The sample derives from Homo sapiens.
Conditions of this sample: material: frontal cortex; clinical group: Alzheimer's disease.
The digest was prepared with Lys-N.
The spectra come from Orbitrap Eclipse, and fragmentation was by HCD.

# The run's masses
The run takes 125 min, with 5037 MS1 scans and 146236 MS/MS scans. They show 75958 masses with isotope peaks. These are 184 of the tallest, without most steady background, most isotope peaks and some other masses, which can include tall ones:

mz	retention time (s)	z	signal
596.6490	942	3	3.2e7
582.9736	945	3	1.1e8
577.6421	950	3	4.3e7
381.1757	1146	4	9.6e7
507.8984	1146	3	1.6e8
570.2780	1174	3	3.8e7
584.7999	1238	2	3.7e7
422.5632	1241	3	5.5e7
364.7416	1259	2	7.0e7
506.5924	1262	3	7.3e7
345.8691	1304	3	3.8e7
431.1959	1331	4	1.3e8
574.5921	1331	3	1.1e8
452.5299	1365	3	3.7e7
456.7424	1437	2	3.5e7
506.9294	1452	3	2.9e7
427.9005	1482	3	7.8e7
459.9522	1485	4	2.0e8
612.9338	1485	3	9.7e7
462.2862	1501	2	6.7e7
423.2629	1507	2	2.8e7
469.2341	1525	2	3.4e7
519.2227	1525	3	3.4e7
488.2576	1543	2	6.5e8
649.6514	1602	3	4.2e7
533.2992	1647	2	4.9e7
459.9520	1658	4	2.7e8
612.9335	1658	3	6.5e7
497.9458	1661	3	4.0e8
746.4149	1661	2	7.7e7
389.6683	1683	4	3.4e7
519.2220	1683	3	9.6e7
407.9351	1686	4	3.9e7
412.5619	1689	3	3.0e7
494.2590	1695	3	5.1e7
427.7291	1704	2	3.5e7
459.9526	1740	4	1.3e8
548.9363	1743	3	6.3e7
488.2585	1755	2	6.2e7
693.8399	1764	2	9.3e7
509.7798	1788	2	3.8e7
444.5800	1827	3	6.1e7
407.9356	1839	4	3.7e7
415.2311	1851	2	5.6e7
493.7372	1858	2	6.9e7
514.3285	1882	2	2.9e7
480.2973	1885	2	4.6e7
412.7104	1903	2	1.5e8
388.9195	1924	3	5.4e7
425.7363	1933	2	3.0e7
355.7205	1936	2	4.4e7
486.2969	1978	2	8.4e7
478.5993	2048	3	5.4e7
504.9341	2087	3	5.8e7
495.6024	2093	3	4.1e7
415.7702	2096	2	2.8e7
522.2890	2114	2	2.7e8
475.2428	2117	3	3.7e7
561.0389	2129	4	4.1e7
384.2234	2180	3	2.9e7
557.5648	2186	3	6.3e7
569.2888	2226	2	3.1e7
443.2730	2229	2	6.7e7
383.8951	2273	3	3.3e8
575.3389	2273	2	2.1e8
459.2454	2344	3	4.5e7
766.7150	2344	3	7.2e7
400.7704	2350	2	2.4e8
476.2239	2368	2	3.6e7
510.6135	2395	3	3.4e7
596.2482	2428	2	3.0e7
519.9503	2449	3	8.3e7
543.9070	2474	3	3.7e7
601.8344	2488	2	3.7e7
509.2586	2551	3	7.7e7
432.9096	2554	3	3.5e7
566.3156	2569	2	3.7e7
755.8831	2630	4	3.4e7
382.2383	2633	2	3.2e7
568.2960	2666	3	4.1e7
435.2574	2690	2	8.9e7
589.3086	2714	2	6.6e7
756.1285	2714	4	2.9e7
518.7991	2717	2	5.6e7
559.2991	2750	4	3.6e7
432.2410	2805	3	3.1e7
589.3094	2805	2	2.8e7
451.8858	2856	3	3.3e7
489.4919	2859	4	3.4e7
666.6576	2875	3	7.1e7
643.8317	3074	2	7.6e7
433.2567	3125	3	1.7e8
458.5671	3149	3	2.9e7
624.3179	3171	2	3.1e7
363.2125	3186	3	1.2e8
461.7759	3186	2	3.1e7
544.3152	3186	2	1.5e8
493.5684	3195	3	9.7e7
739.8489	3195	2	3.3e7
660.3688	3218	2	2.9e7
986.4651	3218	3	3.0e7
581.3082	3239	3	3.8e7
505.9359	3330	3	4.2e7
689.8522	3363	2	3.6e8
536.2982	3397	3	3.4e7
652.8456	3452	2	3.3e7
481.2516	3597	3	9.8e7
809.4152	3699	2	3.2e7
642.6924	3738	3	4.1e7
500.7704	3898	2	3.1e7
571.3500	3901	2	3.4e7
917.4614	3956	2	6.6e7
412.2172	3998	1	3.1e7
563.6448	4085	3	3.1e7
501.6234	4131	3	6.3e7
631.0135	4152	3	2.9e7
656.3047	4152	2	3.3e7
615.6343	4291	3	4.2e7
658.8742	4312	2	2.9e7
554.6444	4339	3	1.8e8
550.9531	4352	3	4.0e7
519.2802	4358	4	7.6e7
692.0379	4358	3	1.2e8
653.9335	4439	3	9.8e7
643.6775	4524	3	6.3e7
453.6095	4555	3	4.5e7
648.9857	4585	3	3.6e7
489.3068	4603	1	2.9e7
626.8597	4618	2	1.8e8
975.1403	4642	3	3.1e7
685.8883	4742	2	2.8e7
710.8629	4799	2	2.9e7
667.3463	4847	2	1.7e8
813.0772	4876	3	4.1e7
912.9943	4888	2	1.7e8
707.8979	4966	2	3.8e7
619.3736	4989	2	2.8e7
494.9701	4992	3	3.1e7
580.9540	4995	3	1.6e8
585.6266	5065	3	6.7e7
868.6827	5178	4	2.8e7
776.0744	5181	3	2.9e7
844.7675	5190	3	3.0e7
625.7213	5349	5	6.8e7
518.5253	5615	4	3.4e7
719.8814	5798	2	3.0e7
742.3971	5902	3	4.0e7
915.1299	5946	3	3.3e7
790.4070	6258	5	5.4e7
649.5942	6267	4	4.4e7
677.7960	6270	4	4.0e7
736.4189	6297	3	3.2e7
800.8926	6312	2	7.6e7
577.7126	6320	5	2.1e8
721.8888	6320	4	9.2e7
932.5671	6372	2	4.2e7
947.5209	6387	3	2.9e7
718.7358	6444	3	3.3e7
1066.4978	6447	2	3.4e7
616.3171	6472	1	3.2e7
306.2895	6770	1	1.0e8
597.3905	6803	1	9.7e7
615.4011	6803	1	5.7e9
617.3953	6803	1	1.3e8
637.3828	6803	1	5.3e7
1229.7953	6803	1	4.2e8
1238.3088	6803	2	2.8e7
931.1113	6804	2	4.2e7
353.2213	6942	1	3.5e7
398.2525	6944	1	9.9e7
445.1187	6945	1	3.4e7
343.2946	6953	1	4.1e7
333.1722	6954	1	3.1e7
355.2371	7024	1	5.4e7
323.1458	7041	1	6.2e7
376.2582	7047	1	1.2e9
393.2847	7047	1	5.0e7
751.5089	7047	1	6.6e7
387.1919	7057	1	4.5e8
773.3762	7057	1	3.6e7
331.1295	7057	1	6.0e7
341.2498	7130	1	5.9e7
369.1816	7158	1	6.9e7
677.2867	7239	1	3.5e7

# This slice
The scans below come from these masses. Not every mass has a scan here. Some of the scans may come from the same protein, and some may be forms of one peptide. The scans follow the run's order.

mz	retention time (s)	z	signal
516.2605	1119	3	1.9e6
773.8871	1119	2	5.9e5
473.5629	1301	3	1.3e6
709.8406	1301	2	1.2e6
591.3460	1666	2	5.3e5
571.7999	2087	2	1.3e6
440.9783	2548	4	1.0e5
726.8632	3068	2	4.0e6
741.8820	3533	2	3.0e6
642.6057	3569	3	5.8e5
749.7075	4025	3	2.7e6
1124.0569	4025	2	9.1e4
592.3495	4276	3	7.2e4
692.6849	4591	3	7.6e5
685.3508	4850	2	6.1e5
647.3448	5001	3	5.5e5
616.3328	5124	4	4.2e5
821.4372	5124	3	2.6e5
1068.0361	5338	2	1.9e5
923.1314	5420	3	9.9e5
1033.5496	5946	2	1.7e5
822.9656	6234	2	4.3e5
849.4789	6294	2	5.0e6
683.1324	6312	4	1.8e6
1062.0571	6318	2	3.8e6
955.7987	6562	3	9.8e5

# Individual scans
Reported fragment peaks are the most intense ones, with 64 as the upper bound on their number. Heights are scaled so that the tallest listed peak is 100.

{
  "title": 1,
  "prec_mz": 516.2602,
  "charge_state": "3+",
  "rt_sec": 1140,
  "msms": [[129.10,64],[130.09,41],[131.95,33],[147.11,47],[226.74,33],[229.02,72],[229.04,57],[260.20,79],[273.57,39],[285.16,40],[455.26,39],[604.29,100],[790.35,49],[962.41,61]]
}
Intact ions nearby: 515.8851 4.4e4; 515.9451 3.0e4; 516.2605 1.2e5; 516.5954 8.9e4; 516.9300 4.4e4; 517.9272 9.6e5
Fragment ions: y1 +K (147.11), y2 +L (260.20), y6 (604.29), y8 +GE (790.35), y10 +GD (962.41), b2^2+ +KK (129.10), y1-17 (130.09)
Proposed peptide: KKSIQGDGEGDGDLK, very likely
Source protein: Beta-soluble NSF attachment protein (NAPB, Q9H115)

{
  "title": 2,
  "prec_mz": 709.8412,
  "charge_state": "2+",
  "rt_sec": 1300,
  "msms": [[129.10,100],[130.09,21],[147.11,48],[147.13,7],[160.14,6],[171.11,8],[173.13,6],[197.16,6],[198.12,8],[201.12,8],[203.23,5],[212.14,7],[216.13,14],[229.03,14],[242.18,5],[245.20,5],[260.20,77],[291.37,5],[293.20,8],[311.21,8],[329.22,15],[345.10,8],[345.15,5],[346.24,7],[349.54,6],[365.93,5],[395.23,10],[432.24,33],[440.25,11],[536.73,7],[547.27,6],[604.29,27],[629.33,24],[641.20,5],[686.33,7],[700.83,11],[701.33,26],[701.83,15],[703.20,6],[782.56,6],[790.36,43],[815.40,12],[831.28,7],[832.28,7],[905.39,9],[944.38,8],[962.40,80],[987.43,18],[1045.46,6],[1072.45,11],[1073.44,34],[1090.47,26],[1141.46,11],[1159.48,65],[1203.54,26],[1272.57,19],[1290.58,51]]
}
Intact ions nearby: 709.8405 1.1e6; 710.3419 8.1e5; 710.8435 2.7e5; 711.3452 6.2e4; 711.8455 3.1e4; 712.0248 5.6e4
Relative to scan 1, the neutral mass is about 128.09 Da lighter. Recurring here: that scan's y1, y2, y6, y8 and y10.
Fragment ions: y1 +K (147.11), y2 +L (260.20), y4 +GD (432.24), y5 +D (547.27), y6 +G (604.29), y8 +GE (790.36), y9 +D (905.39), y10 +G (962.40), y11 +Q (1090.47), y12 +I (1203.54), y13 +S (1290.58), b2 +KS (216.13), b3 +I (329.22), b6 +QGD (629.33), b8 +GE (815.40), b10 +GD (987.43), b12 +GD (1159.48), b13 +L (1272.57), y1-18 (129.10), y1-17 (130.09), y2-18 (242.18), y10-18 (944.38), y11-18 (1072.45), y11-17 (1073.44), y11-18^2+ (536.73), b2-18 (198.12), b3-18 (311.21), b4-17 (440.25), b12-18 (1141.46), p-18^2+ (700.83), p-17^2+ (701.33), internal-SI-28 (173.13), internal-SI (201.12), internal-GDGD (345.10)
Proposed peptide: KSIQGDGEGDGDLK, near certain
Source protein: Beta-soluble NSF attachment protein (NAPB, Q9H115)

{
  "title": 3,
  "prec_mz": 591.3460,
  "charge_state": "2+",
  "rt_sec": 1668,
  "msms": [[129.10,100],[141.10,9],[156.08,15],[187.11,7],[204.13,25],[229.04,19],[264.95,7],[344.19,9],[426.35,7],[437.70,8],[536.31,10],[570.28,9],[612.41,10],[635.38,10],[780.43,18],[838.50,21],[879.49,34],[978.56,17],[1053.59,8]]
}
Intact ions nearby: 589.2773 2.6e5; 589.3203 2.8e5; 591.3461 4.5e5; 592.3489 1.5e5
Fragment ions: y2 +KG (204.13), y6 (612.41), y8 +PE (838.50), y10 +SQ (1053.59), b3 +KSQ (344.19), b5 +PE (570.28), b7 +PL (780.43), b8 +V (879.49), b9 +V (978.56), y2-17 (187.11), internal-PEPLVV (635.38)
Proposed peptide: KSQPEPLVVKG, near certain
Source protein: Methanethiol oxidase (SELENBP1, Q13228)

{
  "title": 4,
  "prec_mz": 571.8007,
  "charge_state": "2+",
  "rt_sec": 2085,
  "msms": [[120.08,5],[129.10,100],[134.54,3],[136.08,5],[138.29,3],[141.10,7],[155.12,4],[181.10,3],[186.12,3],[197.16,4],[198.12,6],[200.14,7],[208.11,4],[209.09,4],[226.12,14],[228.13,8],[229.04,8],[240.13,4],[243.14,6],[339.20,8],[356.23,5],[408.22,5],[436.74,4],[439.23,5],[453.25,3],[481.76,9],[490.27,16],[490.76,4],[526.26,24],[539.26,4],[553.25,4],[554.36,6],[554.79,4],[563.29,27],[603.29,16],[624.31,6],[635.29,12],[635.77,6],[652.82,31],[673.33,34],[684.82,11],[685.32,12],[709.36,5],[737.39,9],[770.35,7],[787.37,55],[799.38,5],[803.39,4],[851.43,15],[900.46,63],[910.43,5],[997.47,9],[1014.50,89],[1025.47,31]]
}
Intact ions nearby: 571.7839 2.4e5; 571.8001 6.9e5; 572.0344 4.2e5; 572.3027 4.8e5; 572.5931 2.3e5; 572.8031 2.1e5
Fragment ions: y3 +TRY (439.23), y4 +S (526.26), y5 +F (673.33), y6 +N (787.37), y7 +L (900.46), y8 +N (1014.50), b2 +KN (243.14), b3 +L (356.23), y6-17 (770.35), y8-17 (997.47), b2-17 (226.12), b3-17 (339.20), b4-17 (453.25), p-17^2+ (563.29), internal-NL-28 (200.14), internal-NL (228.13), F immonium (120.08), Y immonium (136.08)
Proposed peptide: KNLNFSTRY, near certain
Source protein: Neuronal cell adhesion molecule (NRCAM, Q92823)

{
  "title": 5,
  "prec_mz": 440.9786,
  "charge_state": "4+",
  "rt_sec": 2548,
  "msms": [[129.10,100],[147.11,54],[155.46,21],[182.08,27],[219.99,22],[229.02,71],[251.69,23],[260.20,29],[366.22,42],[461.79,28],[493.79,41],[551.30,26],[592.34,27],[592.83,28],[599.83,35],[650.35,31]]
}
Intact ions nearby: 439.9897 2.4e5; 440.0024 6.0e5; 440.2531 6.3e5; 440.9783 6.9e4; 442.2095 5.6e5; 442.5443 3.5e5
Fragment ions: y8^2+ (493.79), y9^2+ +D (551.30), y10^2+ +P (599.83), y11^2+ +T (650.35)
Proposed peptide: KEM[Oxidation]GTPDVRIDTRLN, very likely
Source protein: Large ribosomal subunit protein eL31 (RPL31, P62899)

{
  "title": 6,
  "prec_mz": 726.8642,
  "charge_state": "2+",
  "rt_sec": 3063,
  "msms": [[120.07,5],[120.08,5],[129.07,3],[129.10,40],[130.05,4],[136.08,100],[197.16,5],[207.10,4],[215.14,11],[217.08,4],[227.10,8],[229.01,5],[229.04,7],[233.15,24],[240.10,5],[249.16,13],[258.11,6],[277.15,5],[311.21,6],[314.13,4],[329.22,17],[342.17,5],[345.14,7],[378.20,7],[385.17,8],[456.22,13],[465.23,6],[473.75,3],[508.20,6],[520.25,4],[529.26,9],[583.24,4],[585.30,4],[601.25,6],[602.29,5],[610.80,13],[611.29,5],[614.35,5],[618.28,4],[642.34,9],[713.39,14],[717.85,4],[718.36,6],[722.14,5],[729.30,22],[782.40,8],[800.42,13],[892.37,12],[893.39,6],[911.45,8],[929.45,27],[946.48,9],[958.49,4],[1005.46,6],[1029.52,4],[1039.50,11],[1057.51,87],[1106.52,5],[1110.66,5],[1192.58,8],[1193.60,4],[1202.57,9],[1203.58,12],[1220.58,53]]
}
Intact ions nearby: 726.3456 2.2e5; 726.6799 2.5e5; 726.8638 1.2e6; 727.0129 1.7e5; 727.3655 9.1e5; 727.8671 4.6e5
Fragment ions: y1 +T (120.07), y2 +L (233.15), b3 +KSL (329.22), b6 +PSE (642.34), b7 +A (713.39), b8 +S (800.42), b9 +E (929.45), b9^2+ (465.23), b10 +Q (1057.51), b10^2+ (529.26), b11 +Y (1220.58), b11^2+ (610.80), y2-18 (215.14), y3-18 (378.20), b3-18 (311.21), b8-18 (782.40), b9-18 (911.45), b9-18^2+ (456.22), b10-18 (1039.50), b10-18^2+ (520.25), b11-18 (1202.57), b11-17^2+ (602.29), a6 (614.35), a10 (1029.52), a11 (1192.58), p-18^2+ (717.85), p-17^2+ (718.36), internal-SE (217.08), internal-EQ-18 (240.10), internal-YL-28 (249.16), internal-EQ (258.11), internal-YL (277.15), internal-PSE (314.13), internal-SEQ (345.14), internal-PSEA (385.17), internal-SEQY (508.20), internal-PSEASE (601.25), Y immonium (136.08), b11-18 13C (1203.58)
Proposed peptide: KSLPSEASEQYLT, near certain
Source protein: Neuronal cell adhesion molecule (NRCAM, Q92823)

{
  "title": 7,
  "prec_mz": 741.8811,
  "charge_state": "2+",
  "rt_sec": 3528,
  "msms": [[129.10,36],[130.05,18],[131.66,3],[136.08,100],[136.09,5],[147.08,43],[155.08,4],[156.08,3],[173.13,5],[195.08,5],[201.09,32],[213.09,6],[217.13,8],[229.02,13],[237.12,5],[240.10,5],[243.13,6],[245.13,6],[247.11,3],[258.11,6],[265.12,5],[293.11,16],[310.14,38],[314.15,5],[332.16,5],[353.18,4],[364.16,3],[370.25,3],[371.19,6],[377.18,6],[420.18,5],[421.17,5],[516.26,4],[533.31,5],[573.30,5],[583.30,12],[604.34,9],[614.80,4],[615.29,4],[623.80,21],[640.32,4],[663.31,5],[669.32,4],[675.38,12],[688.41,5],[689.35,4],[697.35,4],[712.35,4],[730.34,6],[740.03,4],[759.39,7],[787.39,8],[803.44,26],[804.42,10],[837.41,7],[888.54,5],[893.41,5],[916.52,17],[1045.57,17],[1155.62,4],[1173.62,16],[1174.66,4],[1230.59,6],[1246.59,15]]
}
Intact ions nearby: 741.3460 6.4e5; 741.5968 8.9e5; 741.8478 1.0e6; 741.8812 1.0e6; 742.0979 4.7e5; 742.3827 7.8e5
Fragment ions: y1 +Q (147.08), y2 +Y (310.14), b5 (533.31), b6 +A (604.34), b7 +A (675.38), b8 +Q (803.44), b9 +L (916.52), b10 +E (1045.57), b11 +Q (1173.62), y1-17 (130.05), y2-17 (293.11), y3-18 (420.18), y3-17 (421.17), b11-18 (1155.62), internal-EQ-18 (240.10), internal-LE (243.13), internal-EQ (258.11), internal-QLE-18 (353.18), internal-QLE (371.19), internal-AAYA (377.18), Y immonium (136.08)
Proposed peptide: KVAAYAAQLEQYQ, near certain
Source protein: Beta-soluble NSF attachment protein (NAPB, Q9H115)

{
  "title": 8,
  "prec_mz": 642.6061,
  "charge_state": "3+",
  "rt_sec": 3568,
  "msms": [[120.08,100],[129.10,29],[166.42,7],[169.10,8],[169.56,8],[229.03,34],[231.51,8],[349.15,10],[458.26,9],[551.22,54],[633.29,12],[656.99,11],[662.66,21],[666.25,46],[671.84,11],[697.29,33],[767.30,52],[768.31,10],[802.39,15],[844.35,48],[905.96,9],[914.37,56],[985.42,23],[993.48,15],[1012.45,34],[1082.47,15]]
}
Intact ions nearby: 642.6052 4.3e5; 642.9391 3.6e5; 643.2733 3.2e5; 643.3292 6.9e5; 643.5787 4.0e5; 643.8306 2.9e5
Fragment ions: y4 (551.22), y5 +D (666.25), y6 +T (767.30), y7 +F (914.37), y8 +A (985.42), y9 +P (1082.47), b5 (697.29), b5^2+ (349.15), b6 +F (844.35), b8 +PA (1012.45), b5-64 (633.29), internal-PA (169.10), F immonium (120.08)
Proposed peptide: KYEEM[Oxidation]FPAFTDSREC[Carbamidomethyl], near certain
Source protein: Beta-soluble NSF attachment protein (NAPB, Q9H115)

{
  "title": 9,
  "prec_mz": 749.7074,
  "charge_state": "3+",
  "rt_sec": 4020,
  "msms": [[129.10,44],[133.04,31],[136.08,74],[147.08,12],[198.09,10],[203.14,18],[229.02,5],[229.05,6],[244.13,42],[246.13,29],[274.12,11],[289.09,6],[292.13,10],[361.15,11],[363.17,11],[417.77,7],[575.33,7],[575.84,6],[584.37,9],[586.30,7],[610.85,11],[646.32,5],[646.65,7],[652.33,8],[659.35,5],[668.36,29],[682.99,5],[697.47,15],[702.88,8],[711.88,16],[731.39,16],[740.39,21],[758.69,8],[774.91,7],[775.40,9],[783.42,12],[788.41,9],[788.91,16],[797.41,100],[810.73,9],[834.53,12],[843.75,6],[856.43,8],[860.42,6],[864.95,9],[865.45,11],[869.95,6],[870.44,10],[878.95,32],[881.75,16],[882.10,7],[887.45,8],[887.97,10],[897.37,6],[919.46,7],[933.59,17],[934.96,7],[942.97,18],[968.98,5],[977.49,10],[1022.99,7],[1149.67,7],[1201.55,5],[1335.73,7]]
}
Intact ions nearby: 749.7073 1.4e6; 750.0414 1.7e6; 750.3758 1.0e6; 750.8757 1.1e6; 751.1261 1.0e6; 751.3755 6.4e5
Fragment ions: y2 +IA (203.14), y3 +C[Carbamidomethyl] (363.17), b5 (584.37), b6 +I (697.47), b7^2+ +H (417.77), b8 +V (933.59), b10 +SE (1149.67), b10^2+ (575.33), b11^2+ +A (610.85), b12 +D (1335.73), b12^2+ (668.36), b13^2+ +S (711.88), b14^2+ +G (740.39), b15^2+ +N (797.41), b16^2+ +Y (878.95), b17^2+ +Q (942.97), b18^2+ +C[Carbamidomethyl] (1022.99), b12-18^2+ (659.35), b13-18^2+ (702.88), b14-18^2+ (731.39), b15-18^2+ (788.41), b15-17^2+ (788.91), b16-18^2+ (869.95), b16-17^2+ (870.44), internal-C[Carbamidomethyl]I-28 (246.13), internal-C[Carbamidomethyl]I (274.12), internal-QC[Carbamidomethyl] (289.09), internal-YQ (292.13), C(cam) immonium (133.04), Y immonium (136.08)
Proposed peptide: KTLQIIHVSEADSGNYQC[Carbamidomethyl]IA, near certain
Source protein: Neuronal cell adhesion molecule (NRCAM, Q92823)

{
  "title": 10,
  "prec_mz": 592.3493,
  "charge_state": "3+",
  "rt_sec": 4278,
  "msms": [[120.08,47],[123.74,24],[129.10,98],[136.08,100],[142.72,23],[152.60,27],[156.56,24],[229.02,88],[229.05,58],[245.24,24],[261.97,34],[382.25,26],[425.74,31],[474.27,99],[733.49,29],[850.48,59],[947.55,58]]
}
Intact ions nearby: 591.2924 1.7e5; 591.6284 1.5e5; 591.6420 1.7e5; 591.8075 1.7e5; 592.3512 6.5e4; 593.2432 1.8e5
Fragment ions: y7 (850.48), y7^2+ (425.74), y8 +P (947.55), y8^2+ (474.27), F immonium (120.08)
Proposed peptide: KLFQLPTPPLSRHQL, toss-up
Source protein: Choline/ethanolaminephosphotransferase 1 (CEPT1, Q9Y6K0), if the peptide is right

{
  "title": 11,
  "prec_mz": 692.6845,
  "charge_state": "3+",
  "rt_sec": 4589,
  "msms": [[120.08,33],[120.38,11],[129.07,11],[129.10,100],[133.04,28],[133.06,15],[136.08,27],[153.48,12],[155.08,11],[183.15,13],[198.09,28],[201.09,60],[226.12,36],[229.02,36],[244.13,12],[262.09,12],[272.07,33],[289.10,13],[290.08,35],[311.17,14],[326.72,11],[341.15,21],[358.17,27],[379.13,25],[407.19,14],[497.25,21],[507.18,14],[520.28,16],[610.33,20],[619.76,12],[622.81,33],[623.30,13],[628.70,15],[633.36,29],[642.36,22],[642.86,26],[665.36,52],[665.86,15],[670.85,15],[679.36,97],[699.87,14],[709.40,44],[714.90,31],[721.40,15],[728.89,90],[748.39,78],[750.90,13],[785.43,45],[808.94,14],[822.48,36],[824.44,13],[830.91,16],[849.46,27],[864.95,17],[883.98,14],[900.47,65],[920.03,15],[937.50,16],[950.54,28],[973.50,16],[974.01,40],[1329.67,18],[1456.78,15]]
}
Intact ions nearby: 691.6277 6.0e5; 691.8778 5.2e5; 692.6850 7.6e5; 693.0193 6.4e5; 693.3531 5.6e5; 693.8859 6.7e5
Fragment ions: y3 +C[Carbamidomethyl]EA (379.13), y4 +Q (507.18), b2 +KD (244.13), b3 +Y (407.19), b4 +I (520.28), b5 +I (633.36), b6 +D (748.39), b10^2+ (622.81), b11^2+ +I (679.36), b12 +V (1456.78), b12^2+ (728.89), b13^2+ +I (785.43), b14^2+ +Q (849.46), y2-18 (201.09), b2-18 (226.12), b11-17^2+ (670.85), internal-PREN (497.25), internal-PRENI (610.33), internal-PRENIV (709.40), C(cam) immonium (133.04), Y immonium (136.08)
Proposed peptide: KDYIIDPRENIVIQC[Carbamidomethyl]EA, near certain
Source protein: Neuronal cell adhesion molecule (NRCAM, Q92823)

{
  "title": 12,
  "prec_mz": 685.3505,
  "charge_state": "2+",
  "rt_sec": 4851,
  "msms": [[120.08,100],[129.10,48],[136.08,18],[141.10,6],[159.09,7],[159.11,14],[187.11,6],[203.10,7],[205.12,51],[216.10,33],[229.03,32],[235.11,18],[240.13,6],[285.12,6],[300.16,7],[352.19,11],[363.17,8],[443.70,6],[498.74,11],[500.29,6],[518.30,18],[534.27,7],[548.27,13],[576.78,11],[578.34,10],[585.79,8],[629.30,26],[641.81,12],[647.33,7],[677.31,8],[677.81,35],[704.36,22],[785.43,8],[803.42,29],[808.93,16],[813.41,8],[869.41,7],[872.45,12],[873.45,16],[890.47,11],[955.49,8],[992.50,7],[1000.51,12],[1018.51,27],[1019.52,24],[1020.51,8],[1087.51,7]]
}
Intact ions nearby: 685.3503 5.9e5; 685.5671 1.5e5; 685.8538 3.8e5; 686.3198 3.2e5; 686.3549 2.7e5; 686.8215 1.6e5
Fragment ions: y2 +SV (205.12), y3 +F (352.19), b4 (518.30), b5 +E (647.33), b6 +G (704.36), b7 +V (803.42), b8 +S (890.47), b9 +Q (1018.51), y2-18 (187.11), b2-18 (240.13), b4-18 (500.29), b7-18 (785.43), b8-18 (872.45), b8-17 (873.45), b9-18 (1000.51), internal-SQ (216.10), internal-FS (235.11), internal-SQF (363.17), F immonium (120.08)
Proposed peptide: KEFIEGVSQFSV, near certain
Source protein: Calcineurin subunit B type 1 (PPP3R1, P63098)

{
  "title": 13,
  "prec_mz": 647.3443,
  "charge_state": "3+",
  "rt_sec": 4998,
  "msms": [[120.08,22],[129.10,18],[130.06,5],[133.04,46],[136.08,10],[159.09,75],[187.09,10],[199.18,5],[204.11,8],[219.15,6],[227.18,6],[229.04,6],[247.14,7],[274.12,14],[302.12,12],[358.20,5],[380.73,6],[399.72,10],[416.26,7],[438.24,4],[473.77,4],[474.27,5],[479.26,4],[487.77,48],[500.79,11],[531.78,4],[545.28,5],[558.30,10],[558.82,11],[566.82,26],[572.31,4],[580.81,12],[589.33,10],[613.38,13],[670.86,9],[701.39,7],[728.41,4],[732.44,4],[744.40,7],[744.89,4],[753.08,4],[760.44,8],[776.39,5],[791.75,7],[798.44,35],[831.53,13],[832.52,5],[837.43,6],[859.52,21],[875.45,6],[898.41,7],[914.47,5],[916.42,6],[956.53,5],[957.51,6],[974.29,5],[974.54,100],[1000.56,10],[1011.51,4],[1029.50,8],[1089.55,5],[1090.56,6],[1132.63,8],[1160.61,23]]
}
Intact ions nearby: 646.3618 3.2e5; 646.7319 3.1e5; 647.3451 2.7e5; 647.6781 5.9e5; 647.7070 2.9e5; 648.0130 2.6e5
Fragment ions: y4 (474.27), y6 +NL (701.39), y7 +P (798.44), y7^2+ (399.72), b7 (916.42), b8 +I (1029.50), b7-18 (898.41), b8-18 (1011.51), W immonium (159.09)
Proposed peptide: KEWQEQSIIPNLARID, very likely
Source protein: Protein NipSnap homolog 3B (NIPSNAP3B, Q9BS92)

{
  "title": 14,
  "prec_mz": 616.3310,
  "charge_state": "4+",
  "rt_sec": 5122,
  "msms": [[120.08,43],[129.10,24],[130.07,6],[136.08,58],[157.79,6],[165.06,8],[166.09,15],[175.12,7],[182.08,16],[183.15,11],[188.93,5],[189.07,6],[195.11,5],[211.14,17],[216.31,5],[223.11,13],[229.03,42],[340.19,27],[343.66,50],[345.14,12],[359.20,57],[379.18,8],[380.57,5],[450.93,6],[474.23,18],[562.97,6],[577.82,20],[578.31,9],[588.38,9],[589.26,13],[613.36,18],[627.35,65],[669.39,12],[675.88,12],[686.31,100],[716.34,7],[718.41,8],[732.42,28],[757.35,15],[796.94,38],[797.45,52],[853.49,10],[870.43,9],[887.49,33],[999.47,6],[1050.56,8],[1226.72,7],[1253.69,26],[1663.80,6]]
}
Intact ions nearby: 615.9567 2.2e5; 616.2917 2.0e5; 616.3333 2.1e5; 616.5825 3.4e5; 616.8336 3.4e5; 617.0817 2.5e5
Fragment ions: y1 +R (175.12), y3 +PS (359.20), y4 +D (474.23), y5 +D (589.26), y6 +P (686.31), y6^2+ (343.66), y7 +A (757.35), y7^2+ (379.18), y8 +I (870.43), y9 +E (999.47), b10^2+ (577.82), b11 +V (1253.69), b11^2+ (627.35), b12^2+ +P (675.88), b12^3+ (450.93), b13^2+ +I (732.42), b14^2+ +E (796.94), b15^2+ +I (853.49), internal-PI-28 (183.15), internal-PI (211.14), internal-PIE (340.19), b14^2+ 13C (797.45)
Proposed peptide: KPRISWLTN[Deamidated]GVPIEIAPDDPSR, very likely
Source protein: Neuronal cell adhesion molecule (NRCAM, Q92823)

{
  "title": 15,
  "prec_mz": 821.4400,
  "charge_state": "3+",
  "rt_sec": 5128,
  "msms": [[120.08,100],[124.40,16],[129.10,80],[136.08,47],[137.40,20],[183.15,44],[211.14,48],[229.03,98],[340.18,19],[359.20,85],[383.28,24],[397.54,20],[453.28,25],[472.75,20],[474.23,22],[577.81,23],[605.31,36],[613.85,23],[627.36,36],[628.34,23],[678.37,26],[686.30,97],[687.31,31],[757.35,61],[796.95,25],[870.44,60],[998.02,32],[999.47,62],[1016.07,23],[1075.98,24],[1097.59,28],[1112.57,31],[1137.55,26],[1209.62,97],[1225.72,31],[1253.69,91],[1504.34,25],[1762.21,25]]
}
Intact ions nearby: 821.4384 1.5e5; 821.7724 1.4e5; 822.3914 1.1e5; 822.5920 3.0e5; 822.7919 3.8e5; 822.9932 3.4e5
The same neutral mass as scan 14, in a different charge state and at about the same time. Shared peaks include scan 14's b11^2+, b14^2+, y3, y4, y6, y7, y8 and y9.
Fragment ions: y3 +PSR (359.20), y4 +D (474.23), y6 +PD (686.30), y7 +A (757.35), y8 +I (870.44), y9 +E (999.47), y10 +I (1112.57), y11 +P (1209.62), y11^2+ (605.31), b9 (1097.59), b10^2+ +G (577.81), b11 +V (1253.69), b11^2+ (627.36), b14^2+ +PIE (796.95), internal-PI-28 (183.15), internal-PI (211.14), internal-PIE (340.18)
Proposed peptide: KPRISWLTN[Deamidated]GVPIEIAPDDPSR, likely
Source protein: Neuronal cell adhesion molecule (NRCAM, Q92823), if the peptide is right

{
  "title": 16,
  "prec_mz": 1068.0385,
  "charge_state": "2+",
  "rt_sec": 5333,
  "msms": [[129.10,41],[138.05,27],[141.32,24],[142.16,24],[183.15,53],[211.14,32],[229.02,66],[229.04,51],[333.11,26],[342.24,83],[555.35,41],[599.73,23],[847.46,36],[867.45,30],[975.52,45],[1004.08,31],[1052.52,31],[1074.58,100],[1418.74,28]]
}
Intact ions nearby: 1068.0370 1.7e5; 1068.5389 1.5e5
Fragment ions: y3 +PLL (342.24), b5 (555.35), b7 +YE (847.46), b8 +Q (975.52), b9 +V (1074.58)
Proposed peptide: KAIEIYEQVGANTM[Oxidation]DNPLL, very likely
Source protein: Beta-soluble NSF attachment protein (NAPB, Q9H115)

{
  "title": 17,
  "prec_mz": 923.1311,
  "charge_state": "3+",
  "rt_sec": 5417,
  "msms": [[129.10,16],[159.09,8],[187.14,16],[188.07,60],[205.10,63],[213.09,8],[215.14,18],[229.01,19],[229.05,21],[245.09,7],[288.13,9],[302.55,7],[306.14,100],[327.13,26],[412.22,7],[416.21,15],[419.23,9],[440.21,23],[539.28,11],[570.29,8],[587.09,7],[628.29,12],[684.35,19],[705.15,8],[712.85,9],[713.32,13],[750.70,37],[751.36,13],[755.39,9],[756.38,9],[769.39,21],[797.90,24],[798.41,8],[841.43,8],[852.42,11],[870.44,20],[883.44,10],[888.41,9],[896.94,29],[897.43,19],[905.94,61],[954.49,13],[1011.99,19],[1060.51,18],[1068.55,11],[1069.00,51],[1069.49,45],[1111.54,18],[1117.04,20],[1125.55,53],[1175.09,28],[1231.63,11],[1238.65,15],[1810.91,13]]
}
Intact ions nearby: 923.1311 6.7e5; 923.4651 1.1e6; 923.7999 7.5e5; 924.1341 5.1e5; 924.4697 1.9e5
Fragment ions: y1 +W (205.10), y2 +T (306.14), y3 +I (419.23), b4 (416.21), b6 +PD (628.29), b7 +K (756.38), b8 +N (870.44), b10 +PT (1068.55), b11^2+ +A (570.29), b12 +V (1238.65), b13^2+ +E (684.35), b14^2+ +G (712.85), b15^2+ +L (769.39), b16^2+ +G (797.90), b17^2+ +S (841.43), b18 +E (1810.91), b18^2+ (905.94), b19^2+ +P (954.49), b20^2+ +D (1011.99), b21^2+ +N (1069.00), b22^2+ +L (1125.55), b23^2+ +V (1175.09), b24^2+ +I (1231.63), y2-18 (288.13), b8-18 (852.42), b18-18^2+ (896.94), b18-17^2+ (897.43), b21-17^2+ (1060.51), b22-17^2+ (1117.04), internal-IT-28 (187.14), internal-PD (213.09), internal-IT (215.14), internal-PDN (327.13), internal-PDNL (440.21), internal-PDNLV (539.28), W immonium (159.09)
Proposed peptide: KASEPDKNPTAVEGLGSEPDNLVITW, near certain
Source protein: Neuronal cell adhesion molecule (NRCAM, Q92823)

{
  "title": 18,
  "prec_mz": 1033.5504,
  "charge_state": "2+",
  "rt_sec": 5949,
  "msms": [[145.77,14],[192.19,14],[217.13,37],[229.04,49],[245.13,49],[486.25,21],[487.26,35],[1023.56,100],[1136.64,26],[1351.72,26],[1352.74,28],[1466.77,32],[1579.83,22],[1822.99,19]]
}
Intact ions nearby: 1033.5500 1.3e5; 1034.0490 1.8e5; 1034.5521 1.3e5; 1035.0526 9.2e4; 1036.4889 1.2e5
Fragment ions: y5 (486.25), y10 (1023.56), y11 +L (1136.64), y13 +TN (1351.72), y14 +D (1466.77), y15 +L (1579.83), b2 +PF (245.13), b4 +LE (487.26), a2 (217.13)
Proposed peptide: PFLELDTNLPANRVPAGLE, very likely
Source protein: D-dopachrome decarboxylase (DDT, P30046) (or a close relative)

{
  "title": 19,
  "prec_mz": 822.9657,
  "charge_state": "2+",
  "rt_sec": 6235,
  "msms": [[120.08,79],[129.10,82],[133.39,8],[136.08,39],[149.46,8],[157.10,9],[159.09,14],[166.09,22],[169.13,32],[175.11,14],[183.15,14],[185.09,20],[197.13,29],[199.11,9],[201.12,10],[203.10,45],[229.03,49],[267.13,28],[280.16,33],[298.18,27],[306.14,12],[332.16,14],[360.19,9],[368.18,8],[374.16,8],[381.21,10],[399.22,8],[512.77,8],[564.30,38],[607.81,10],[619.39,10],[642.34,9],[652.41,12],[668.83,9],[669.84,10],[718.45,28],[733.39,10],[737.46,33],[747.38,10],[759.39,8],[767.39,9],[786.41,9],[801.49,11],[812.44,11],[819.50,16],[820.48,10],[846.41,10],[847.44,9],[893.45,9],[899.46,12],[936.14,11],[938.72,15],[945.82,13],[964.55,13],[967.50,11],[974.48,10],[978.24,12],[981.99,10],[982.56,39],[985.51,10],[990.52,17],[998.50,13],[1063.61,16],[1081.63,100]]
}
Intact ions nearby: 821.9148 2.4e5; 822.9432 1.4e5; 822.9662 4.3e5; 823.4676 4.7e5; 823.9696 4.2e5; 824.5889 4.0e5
Fragment ions: y1 +F (166.09), y2 +T (267.13), y3 +T (368.18), y5 +PV (564.30), b5 (619.39), b6 +V (718.45), b7 +T (819.50), b8 +Y (982.56), b9 +V (1081.63), b7-18 (801.49), b8-18 (964.55), b9-18 (1063.61), internal-PVT-18 (280.16), internal-PVT (298.18), internal-YVP (360.19), internal-PVTT (399.22), F immonium (120.08), Y immonium (136.08)
Proposed peptide: KLYTLVTYVPVTTF, near certain
Source protein: Large ribosomal subunit protein eL31 (RPL31, P62899)

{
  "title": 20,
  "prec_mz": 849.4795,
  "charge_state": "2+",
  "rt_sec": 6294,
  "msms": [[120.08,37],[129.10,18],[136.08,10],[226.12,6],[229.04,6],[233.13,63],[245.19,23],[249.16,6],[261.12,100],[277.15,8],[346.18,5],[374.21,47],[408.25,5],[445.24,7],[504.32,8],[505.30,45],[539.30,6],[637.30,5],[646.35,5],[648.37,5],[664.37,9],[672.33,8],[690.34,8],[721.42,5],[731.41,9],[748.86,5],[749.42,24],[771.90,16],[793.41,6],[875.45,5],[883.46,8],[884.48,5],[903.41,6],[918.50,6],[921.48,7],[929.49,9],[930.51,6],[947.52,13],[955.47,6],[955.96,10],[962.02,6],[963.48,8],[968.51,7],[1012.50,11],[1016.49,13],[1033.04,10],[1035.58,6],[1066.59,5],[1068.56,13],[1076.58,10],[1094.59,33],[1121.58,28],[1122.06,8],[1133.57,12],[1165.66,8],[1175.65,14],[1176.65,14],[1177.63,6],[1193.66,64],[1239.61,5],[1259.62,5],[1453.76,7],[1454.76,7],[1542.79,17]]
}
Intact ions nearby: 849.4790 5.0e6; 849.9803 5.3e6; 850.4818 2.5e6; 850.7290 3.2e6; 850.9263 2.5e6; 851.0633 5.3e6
Fragment ions: y2 +LI (245.19), y3 +Y (408.25), y4 +P (505.30), b4 (504.32), b6 +SG (648.37), b7 +T (749.42), b9 +PT (947.52), b10 +F (1094.59), b11 +V (1193.66), b13 +PY (1453.76), b7-18 (731.41), b10-18 (1076.58), b11-18 (1175.65), a7 (721.42), a10 (1066.59), a11 (1165.66), internal-PTF (346.18), internal-PYL (374.21), internal-PTFV (445.24), F immonium (120.08), Y immonium (136.08), b11-18 13C (1176.65), b13 13C (1454.76)
Proposed peptide: KYIVSGTPTFVPYLI, near certain
Source protein: Neuronal cell adhesion molecule (NRCAM, Q92823)

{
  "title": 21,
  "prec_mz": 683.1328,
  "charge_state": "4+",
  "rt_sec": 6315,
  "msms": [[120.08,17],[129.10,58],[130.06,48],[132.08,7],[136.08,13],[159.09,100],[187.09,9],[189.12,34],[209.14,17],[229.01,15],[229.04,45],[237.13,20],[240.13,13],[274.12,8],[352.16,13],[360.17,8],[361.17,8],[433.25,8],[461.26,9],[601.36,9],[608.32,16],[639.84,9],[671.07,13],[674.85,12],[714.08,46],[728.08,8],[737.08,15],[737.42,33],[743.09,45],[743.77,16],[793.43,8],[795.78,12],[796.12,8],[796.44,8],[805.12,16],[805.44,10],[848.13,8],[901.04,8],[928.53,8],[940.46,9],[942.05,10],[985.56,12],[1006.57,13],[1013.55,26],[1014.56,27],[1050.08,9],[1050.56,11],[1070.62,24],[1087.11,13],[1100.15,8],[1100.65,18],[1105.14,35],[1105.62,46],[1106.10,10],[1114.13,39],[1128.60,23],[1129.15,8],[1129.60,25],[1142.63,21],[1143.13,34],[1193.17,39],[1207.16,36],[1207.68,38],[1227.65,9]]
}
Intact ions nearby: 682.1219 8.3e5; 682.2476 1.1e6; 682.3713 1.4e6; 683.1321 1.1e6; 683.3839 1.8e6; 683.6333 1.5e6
Fragment ions: y2 +IG (189.12), b17^3+ (671.07), b18^2+ +E (1070.62), b18^3+ (714.08), b19^2+ +S (1114.13), b19^3+ (743.09), b20^2+ +W (1207.16), b20^3+ (805.12), y17-18^2+ (1050.56), b2-18 (240.13), b19-17^2+ (1105.62), F immonium (120.08), W immonium (159.09)
Proposed peptide: KELALGQDRILIRFFPLESWQIG, very likely
Source protein: D-dopachrome decarboxylase (DDT, P30046)

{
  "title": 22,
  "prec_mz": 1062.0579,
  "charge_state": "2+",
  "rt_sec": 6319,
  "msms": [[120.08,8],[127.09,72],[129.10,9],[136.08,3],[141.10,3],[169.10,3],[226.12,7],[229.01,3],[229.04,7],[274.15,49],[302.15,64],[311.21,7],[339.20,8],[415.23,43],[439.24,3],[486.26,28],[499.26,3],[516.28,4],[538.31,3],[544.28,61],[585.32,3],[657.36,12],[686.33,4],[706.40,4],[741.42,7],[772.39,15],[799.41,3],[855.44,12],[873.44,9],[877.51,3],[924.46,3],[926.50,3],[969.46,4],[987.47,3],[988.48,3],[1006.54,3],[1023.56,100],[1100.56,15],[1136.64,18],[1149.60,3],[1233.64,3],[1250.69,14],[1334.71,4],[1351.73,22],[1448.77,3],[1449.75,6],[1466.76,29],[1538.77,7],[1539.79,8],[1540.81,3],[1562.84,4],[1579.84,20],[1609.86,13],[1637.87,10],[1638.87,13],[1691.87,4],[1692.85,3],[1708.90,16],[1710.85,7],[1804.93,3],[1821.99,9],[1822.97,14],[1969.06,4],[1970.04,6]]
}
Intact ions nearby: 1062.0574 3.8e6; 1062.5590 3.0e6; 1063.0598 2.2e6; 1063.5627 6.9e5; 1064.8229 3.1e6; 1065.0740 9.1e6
Against scan 18, this peptide measures about 57.01 Da heavier. Recurring here: that scan's y5, y10, y11, y13, y14 and y15. Moved by the same mass: that scan's b2 to 302.15, b4 to 544.28.
Fragment ions: y5 (486.26), y6 +V (585.32), y7 +R (741.42), y9 +AN (926.50), y10 +P (1023.56), y11 +L (1136.64), y12 +N (1250.69), y13 +T (1351.73), y14 +D (1466.76), y15 +L (1579.84), y16 +E (1708.90), b2 +[Carbamidomethyl]-PF (302.15), b3 +L (415.23), b4 +E (544.28), b5 +L (657.36), b6 +D (772.39), b7 +T (873.44), b8 +N (987.47), b9 +L (1100.56), b14 (1637.87), y10-17 (1006.54), y13-17 (1334.71), y16-17 (1691.87), y17-17 (1804.93), b8-18 (969.46), a1 (127.09), a2 (274.15), a4 (516.28), a14 (1609.86), internal-PA-28 (141.10), internal-PA (169.10), internal-PAG (226.12), internal-PAGL (339.20), internal-PANR (439.24), internal-PANRV (538.31), F immonium (120.08), b8 13C (988.48), b14 13C (1638.87)
Proposed peptide: [Carbamidomethyl]-PFLELDTNLPANRVPAGLE, likely
Source protein: D-dopachrome decarboxylase (DDT, P30046) (or a close relative), if the peptide is right

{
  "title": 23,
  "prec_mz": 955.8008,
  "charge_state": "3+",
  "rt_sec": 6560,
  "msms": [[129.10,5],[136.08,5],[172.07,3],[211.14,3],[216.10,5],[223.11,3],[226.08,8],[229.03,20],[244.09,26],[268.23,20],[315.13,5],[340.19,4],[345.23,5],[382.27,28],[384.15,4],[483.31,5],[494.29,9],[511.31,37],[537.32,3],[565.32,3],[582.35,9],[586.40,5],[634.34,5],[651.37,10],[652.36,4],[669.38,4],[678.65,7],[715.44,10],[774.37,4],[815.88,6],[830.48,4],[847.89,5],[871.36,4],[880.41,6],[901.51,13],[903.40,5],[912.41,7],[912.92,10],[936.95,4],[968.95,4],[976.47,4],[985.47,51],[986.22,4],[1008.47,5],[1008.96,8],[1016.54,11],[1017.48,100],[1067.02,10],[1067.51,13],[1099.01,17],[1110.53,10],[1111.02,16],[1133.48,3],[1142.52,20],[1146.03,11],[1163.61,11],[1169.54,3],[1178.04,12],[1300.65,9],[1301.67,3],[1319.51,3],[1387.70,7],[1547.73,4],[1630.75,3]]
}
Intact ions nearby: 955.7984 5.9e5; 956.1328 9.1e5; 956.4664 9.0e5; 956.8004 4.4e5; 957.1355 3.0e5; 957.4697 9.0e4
Fragment ions: y3 +RLG (345.23), y5 +IK (586.40), y6 +E (715.44), y7 +D (830.48), y8 +A (901.51), y9 +D (1016.54), y10 +F (1163.61), y11 +H (1300.65), y12 +S (1387.70), y13 +C[Carbamidomethyl] (1547.73), y13^2+ (774.37), y14^2+ +M[Oxidation] (847.89), y15^2+ +E (912.41), y16^2+ +L (968.95), y17^2+ +P (1017.48), y18^2+ +Y (1099.01), y19^2+ +S (1142.52), y20^2+ +A (1178.04), b1 +[Myristoyl]-G (268.23), b2 +N (382.27), b3 +E (511.31), b4 +A (582.35), b5 +S (669.38), y14-64^2+ (815.88), y15-64^2+ (880.41), y15-18^2+ (903.40), y16-64^2+ (936.95), y17-64^2+ (985.47), y17-18^2+ (1008.47), y17-17^2+ (1008.96), y19-64^2+ (1110.53), y20-17^2+ (1169.54), b3-17 (494.29), b4-17 (565.32), b5-18 (651.37), b5-17 (652.36), a3 (483.31), internal-PL (211.14), internal-NE-28 (216.10), internal-NE-18 (226.08), internal-NE (244.09), internal-NEA (315.13), internal-PLE (340.19), Y immonium (136.08), y15^2+ 13C (912.92)
Proposed peptide: [Myristoyl]-GNEASYPLEM[Oxidation]C[Carbamidomethyl]SHFDADEIKRLG, very likely
Source protein: Calcineurin subunit B type 1 (PPP3R1, P63098)

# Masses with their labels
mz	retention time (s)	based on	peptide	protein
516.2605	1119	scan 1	KKSIQGDGEGDGDLK	NAPB
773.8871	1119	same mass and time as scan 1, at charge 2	KKSIQGDGEGDGDLK	NAPB
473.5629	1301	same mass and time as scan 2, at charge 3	KSIQGDGEGDGDLK	NAPB
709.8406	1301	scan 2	KSIQGDGEGDGDLK	NAPB
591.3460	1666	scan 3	KSQPEPLVVKG	SELENBP1
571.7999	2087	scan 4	KNLNFSTRY	NRCAM
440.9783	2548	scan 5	KEM[Oxidation]GTPDVRIDTRLN	RPL31
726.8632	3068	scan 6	KSLPSEASEQYLT	NRCAM
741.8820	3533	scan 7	KVAAYAAQLEQYQ	NAPB
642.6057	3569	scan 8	KYEEM[Oxidation]FPAFTDSREC[Carbamidomethyl]	NAPB
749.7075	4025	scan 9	KTLQIIHVSEADSGNYQC[Carbamidomethyl]IA	NRCAM
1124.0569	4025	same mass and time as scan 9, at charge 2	KTLQIIHVSEADSGNYQC[Carbamidomethyl]IA	NRCAM
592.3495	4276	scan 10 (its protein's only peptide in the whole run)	KLFQLPTPPLSRHQL (uncertain)	CEPT1, if the peptide is right (rests on one peptide)
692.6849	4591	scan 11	KDYIIDPRENIVIQC[Carbamidomethyl]EA	NRCAM
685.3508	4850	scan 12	KEFIEGVSQFSV	PPP3R1
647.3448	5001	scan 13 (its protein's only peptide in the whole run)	KEWQEQSIIPNLARID	NIPSNAP3B (rests on one peptide)
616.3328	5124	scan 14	KPRISWLTN[Deamidated]GVPIEIAPDDPSR	NRCAM
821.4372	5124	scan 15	KPRISWLTN[Deamidated]GVPIEIAPDDPSR (uncertain)	NRCAM, if the peptide is right
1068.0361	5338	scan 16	KAIEIYEQVGANTM[Oxidation]DNPLL	NAPB
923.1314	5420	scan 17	KASEPDKNPTAVEGLGSEPDNLVITW	NRCAM
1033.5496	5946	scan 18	PFLELDTNLPANRVPAGLE	DDT (or a close relative)
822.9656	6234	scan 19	KLYTLVTYVPVTTF	RPL31
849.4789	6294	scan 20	KYIVSGTPTFVPYLI	NRCAM
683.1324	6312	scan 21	KELALGQDRILIRFFPLESWQIG	DDT
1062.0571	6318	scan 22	[Carbamidomethyl]-PFLELDTNLPANRVPAGLE (uncertain)	DDT (or a close relative), if the peptide is right
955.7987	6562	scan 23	[Myristoyl]-GNEASYPLEM[Oxidation]C[Carbamidomethyl]SHFDADEIKRLG	PPP3R1

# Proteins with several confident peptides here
- Scans 1, 2, 7, 8 and 16: 5 peptides of Beta-soluble NSF attachment protein (NAPB, Q9H115). These scans cover residues 167-198, 227-241 and 284-298 of its 298 residues.
- Scans 4, 6, 9, 11, 14, 17 and 20: 7 peptides of Neuronal cell adhesion molecule (NRCAM, Q92823). These scans cover residues 54-70, 323-342, 389-410, 729-767, 805-819 and 1016-1024 of its 1304 residues. Scan 15 may belong here too.
- Scans 5 and 19: 2 peptides of Large ribosomal subunit protein eL31 (RPL31, P62899). These scans cover residues 55-69 and 101-114 of its 125 residues.
- Scans 12 and 23: 2 peptides of Calcineurin subunit B type 1 (PPP3R1, P63098). These scans cover residues 2-24 and 73-84 of its 170 residues.
- Scans 18 and 21: 2 peptides of D-dopachrome decarboxylase (DDT, P30046). These scans cover residues 2-20 and 87-109 of its 118 residues. 1 of the peptides could also come from a close relative. Scan 22 may belong here too.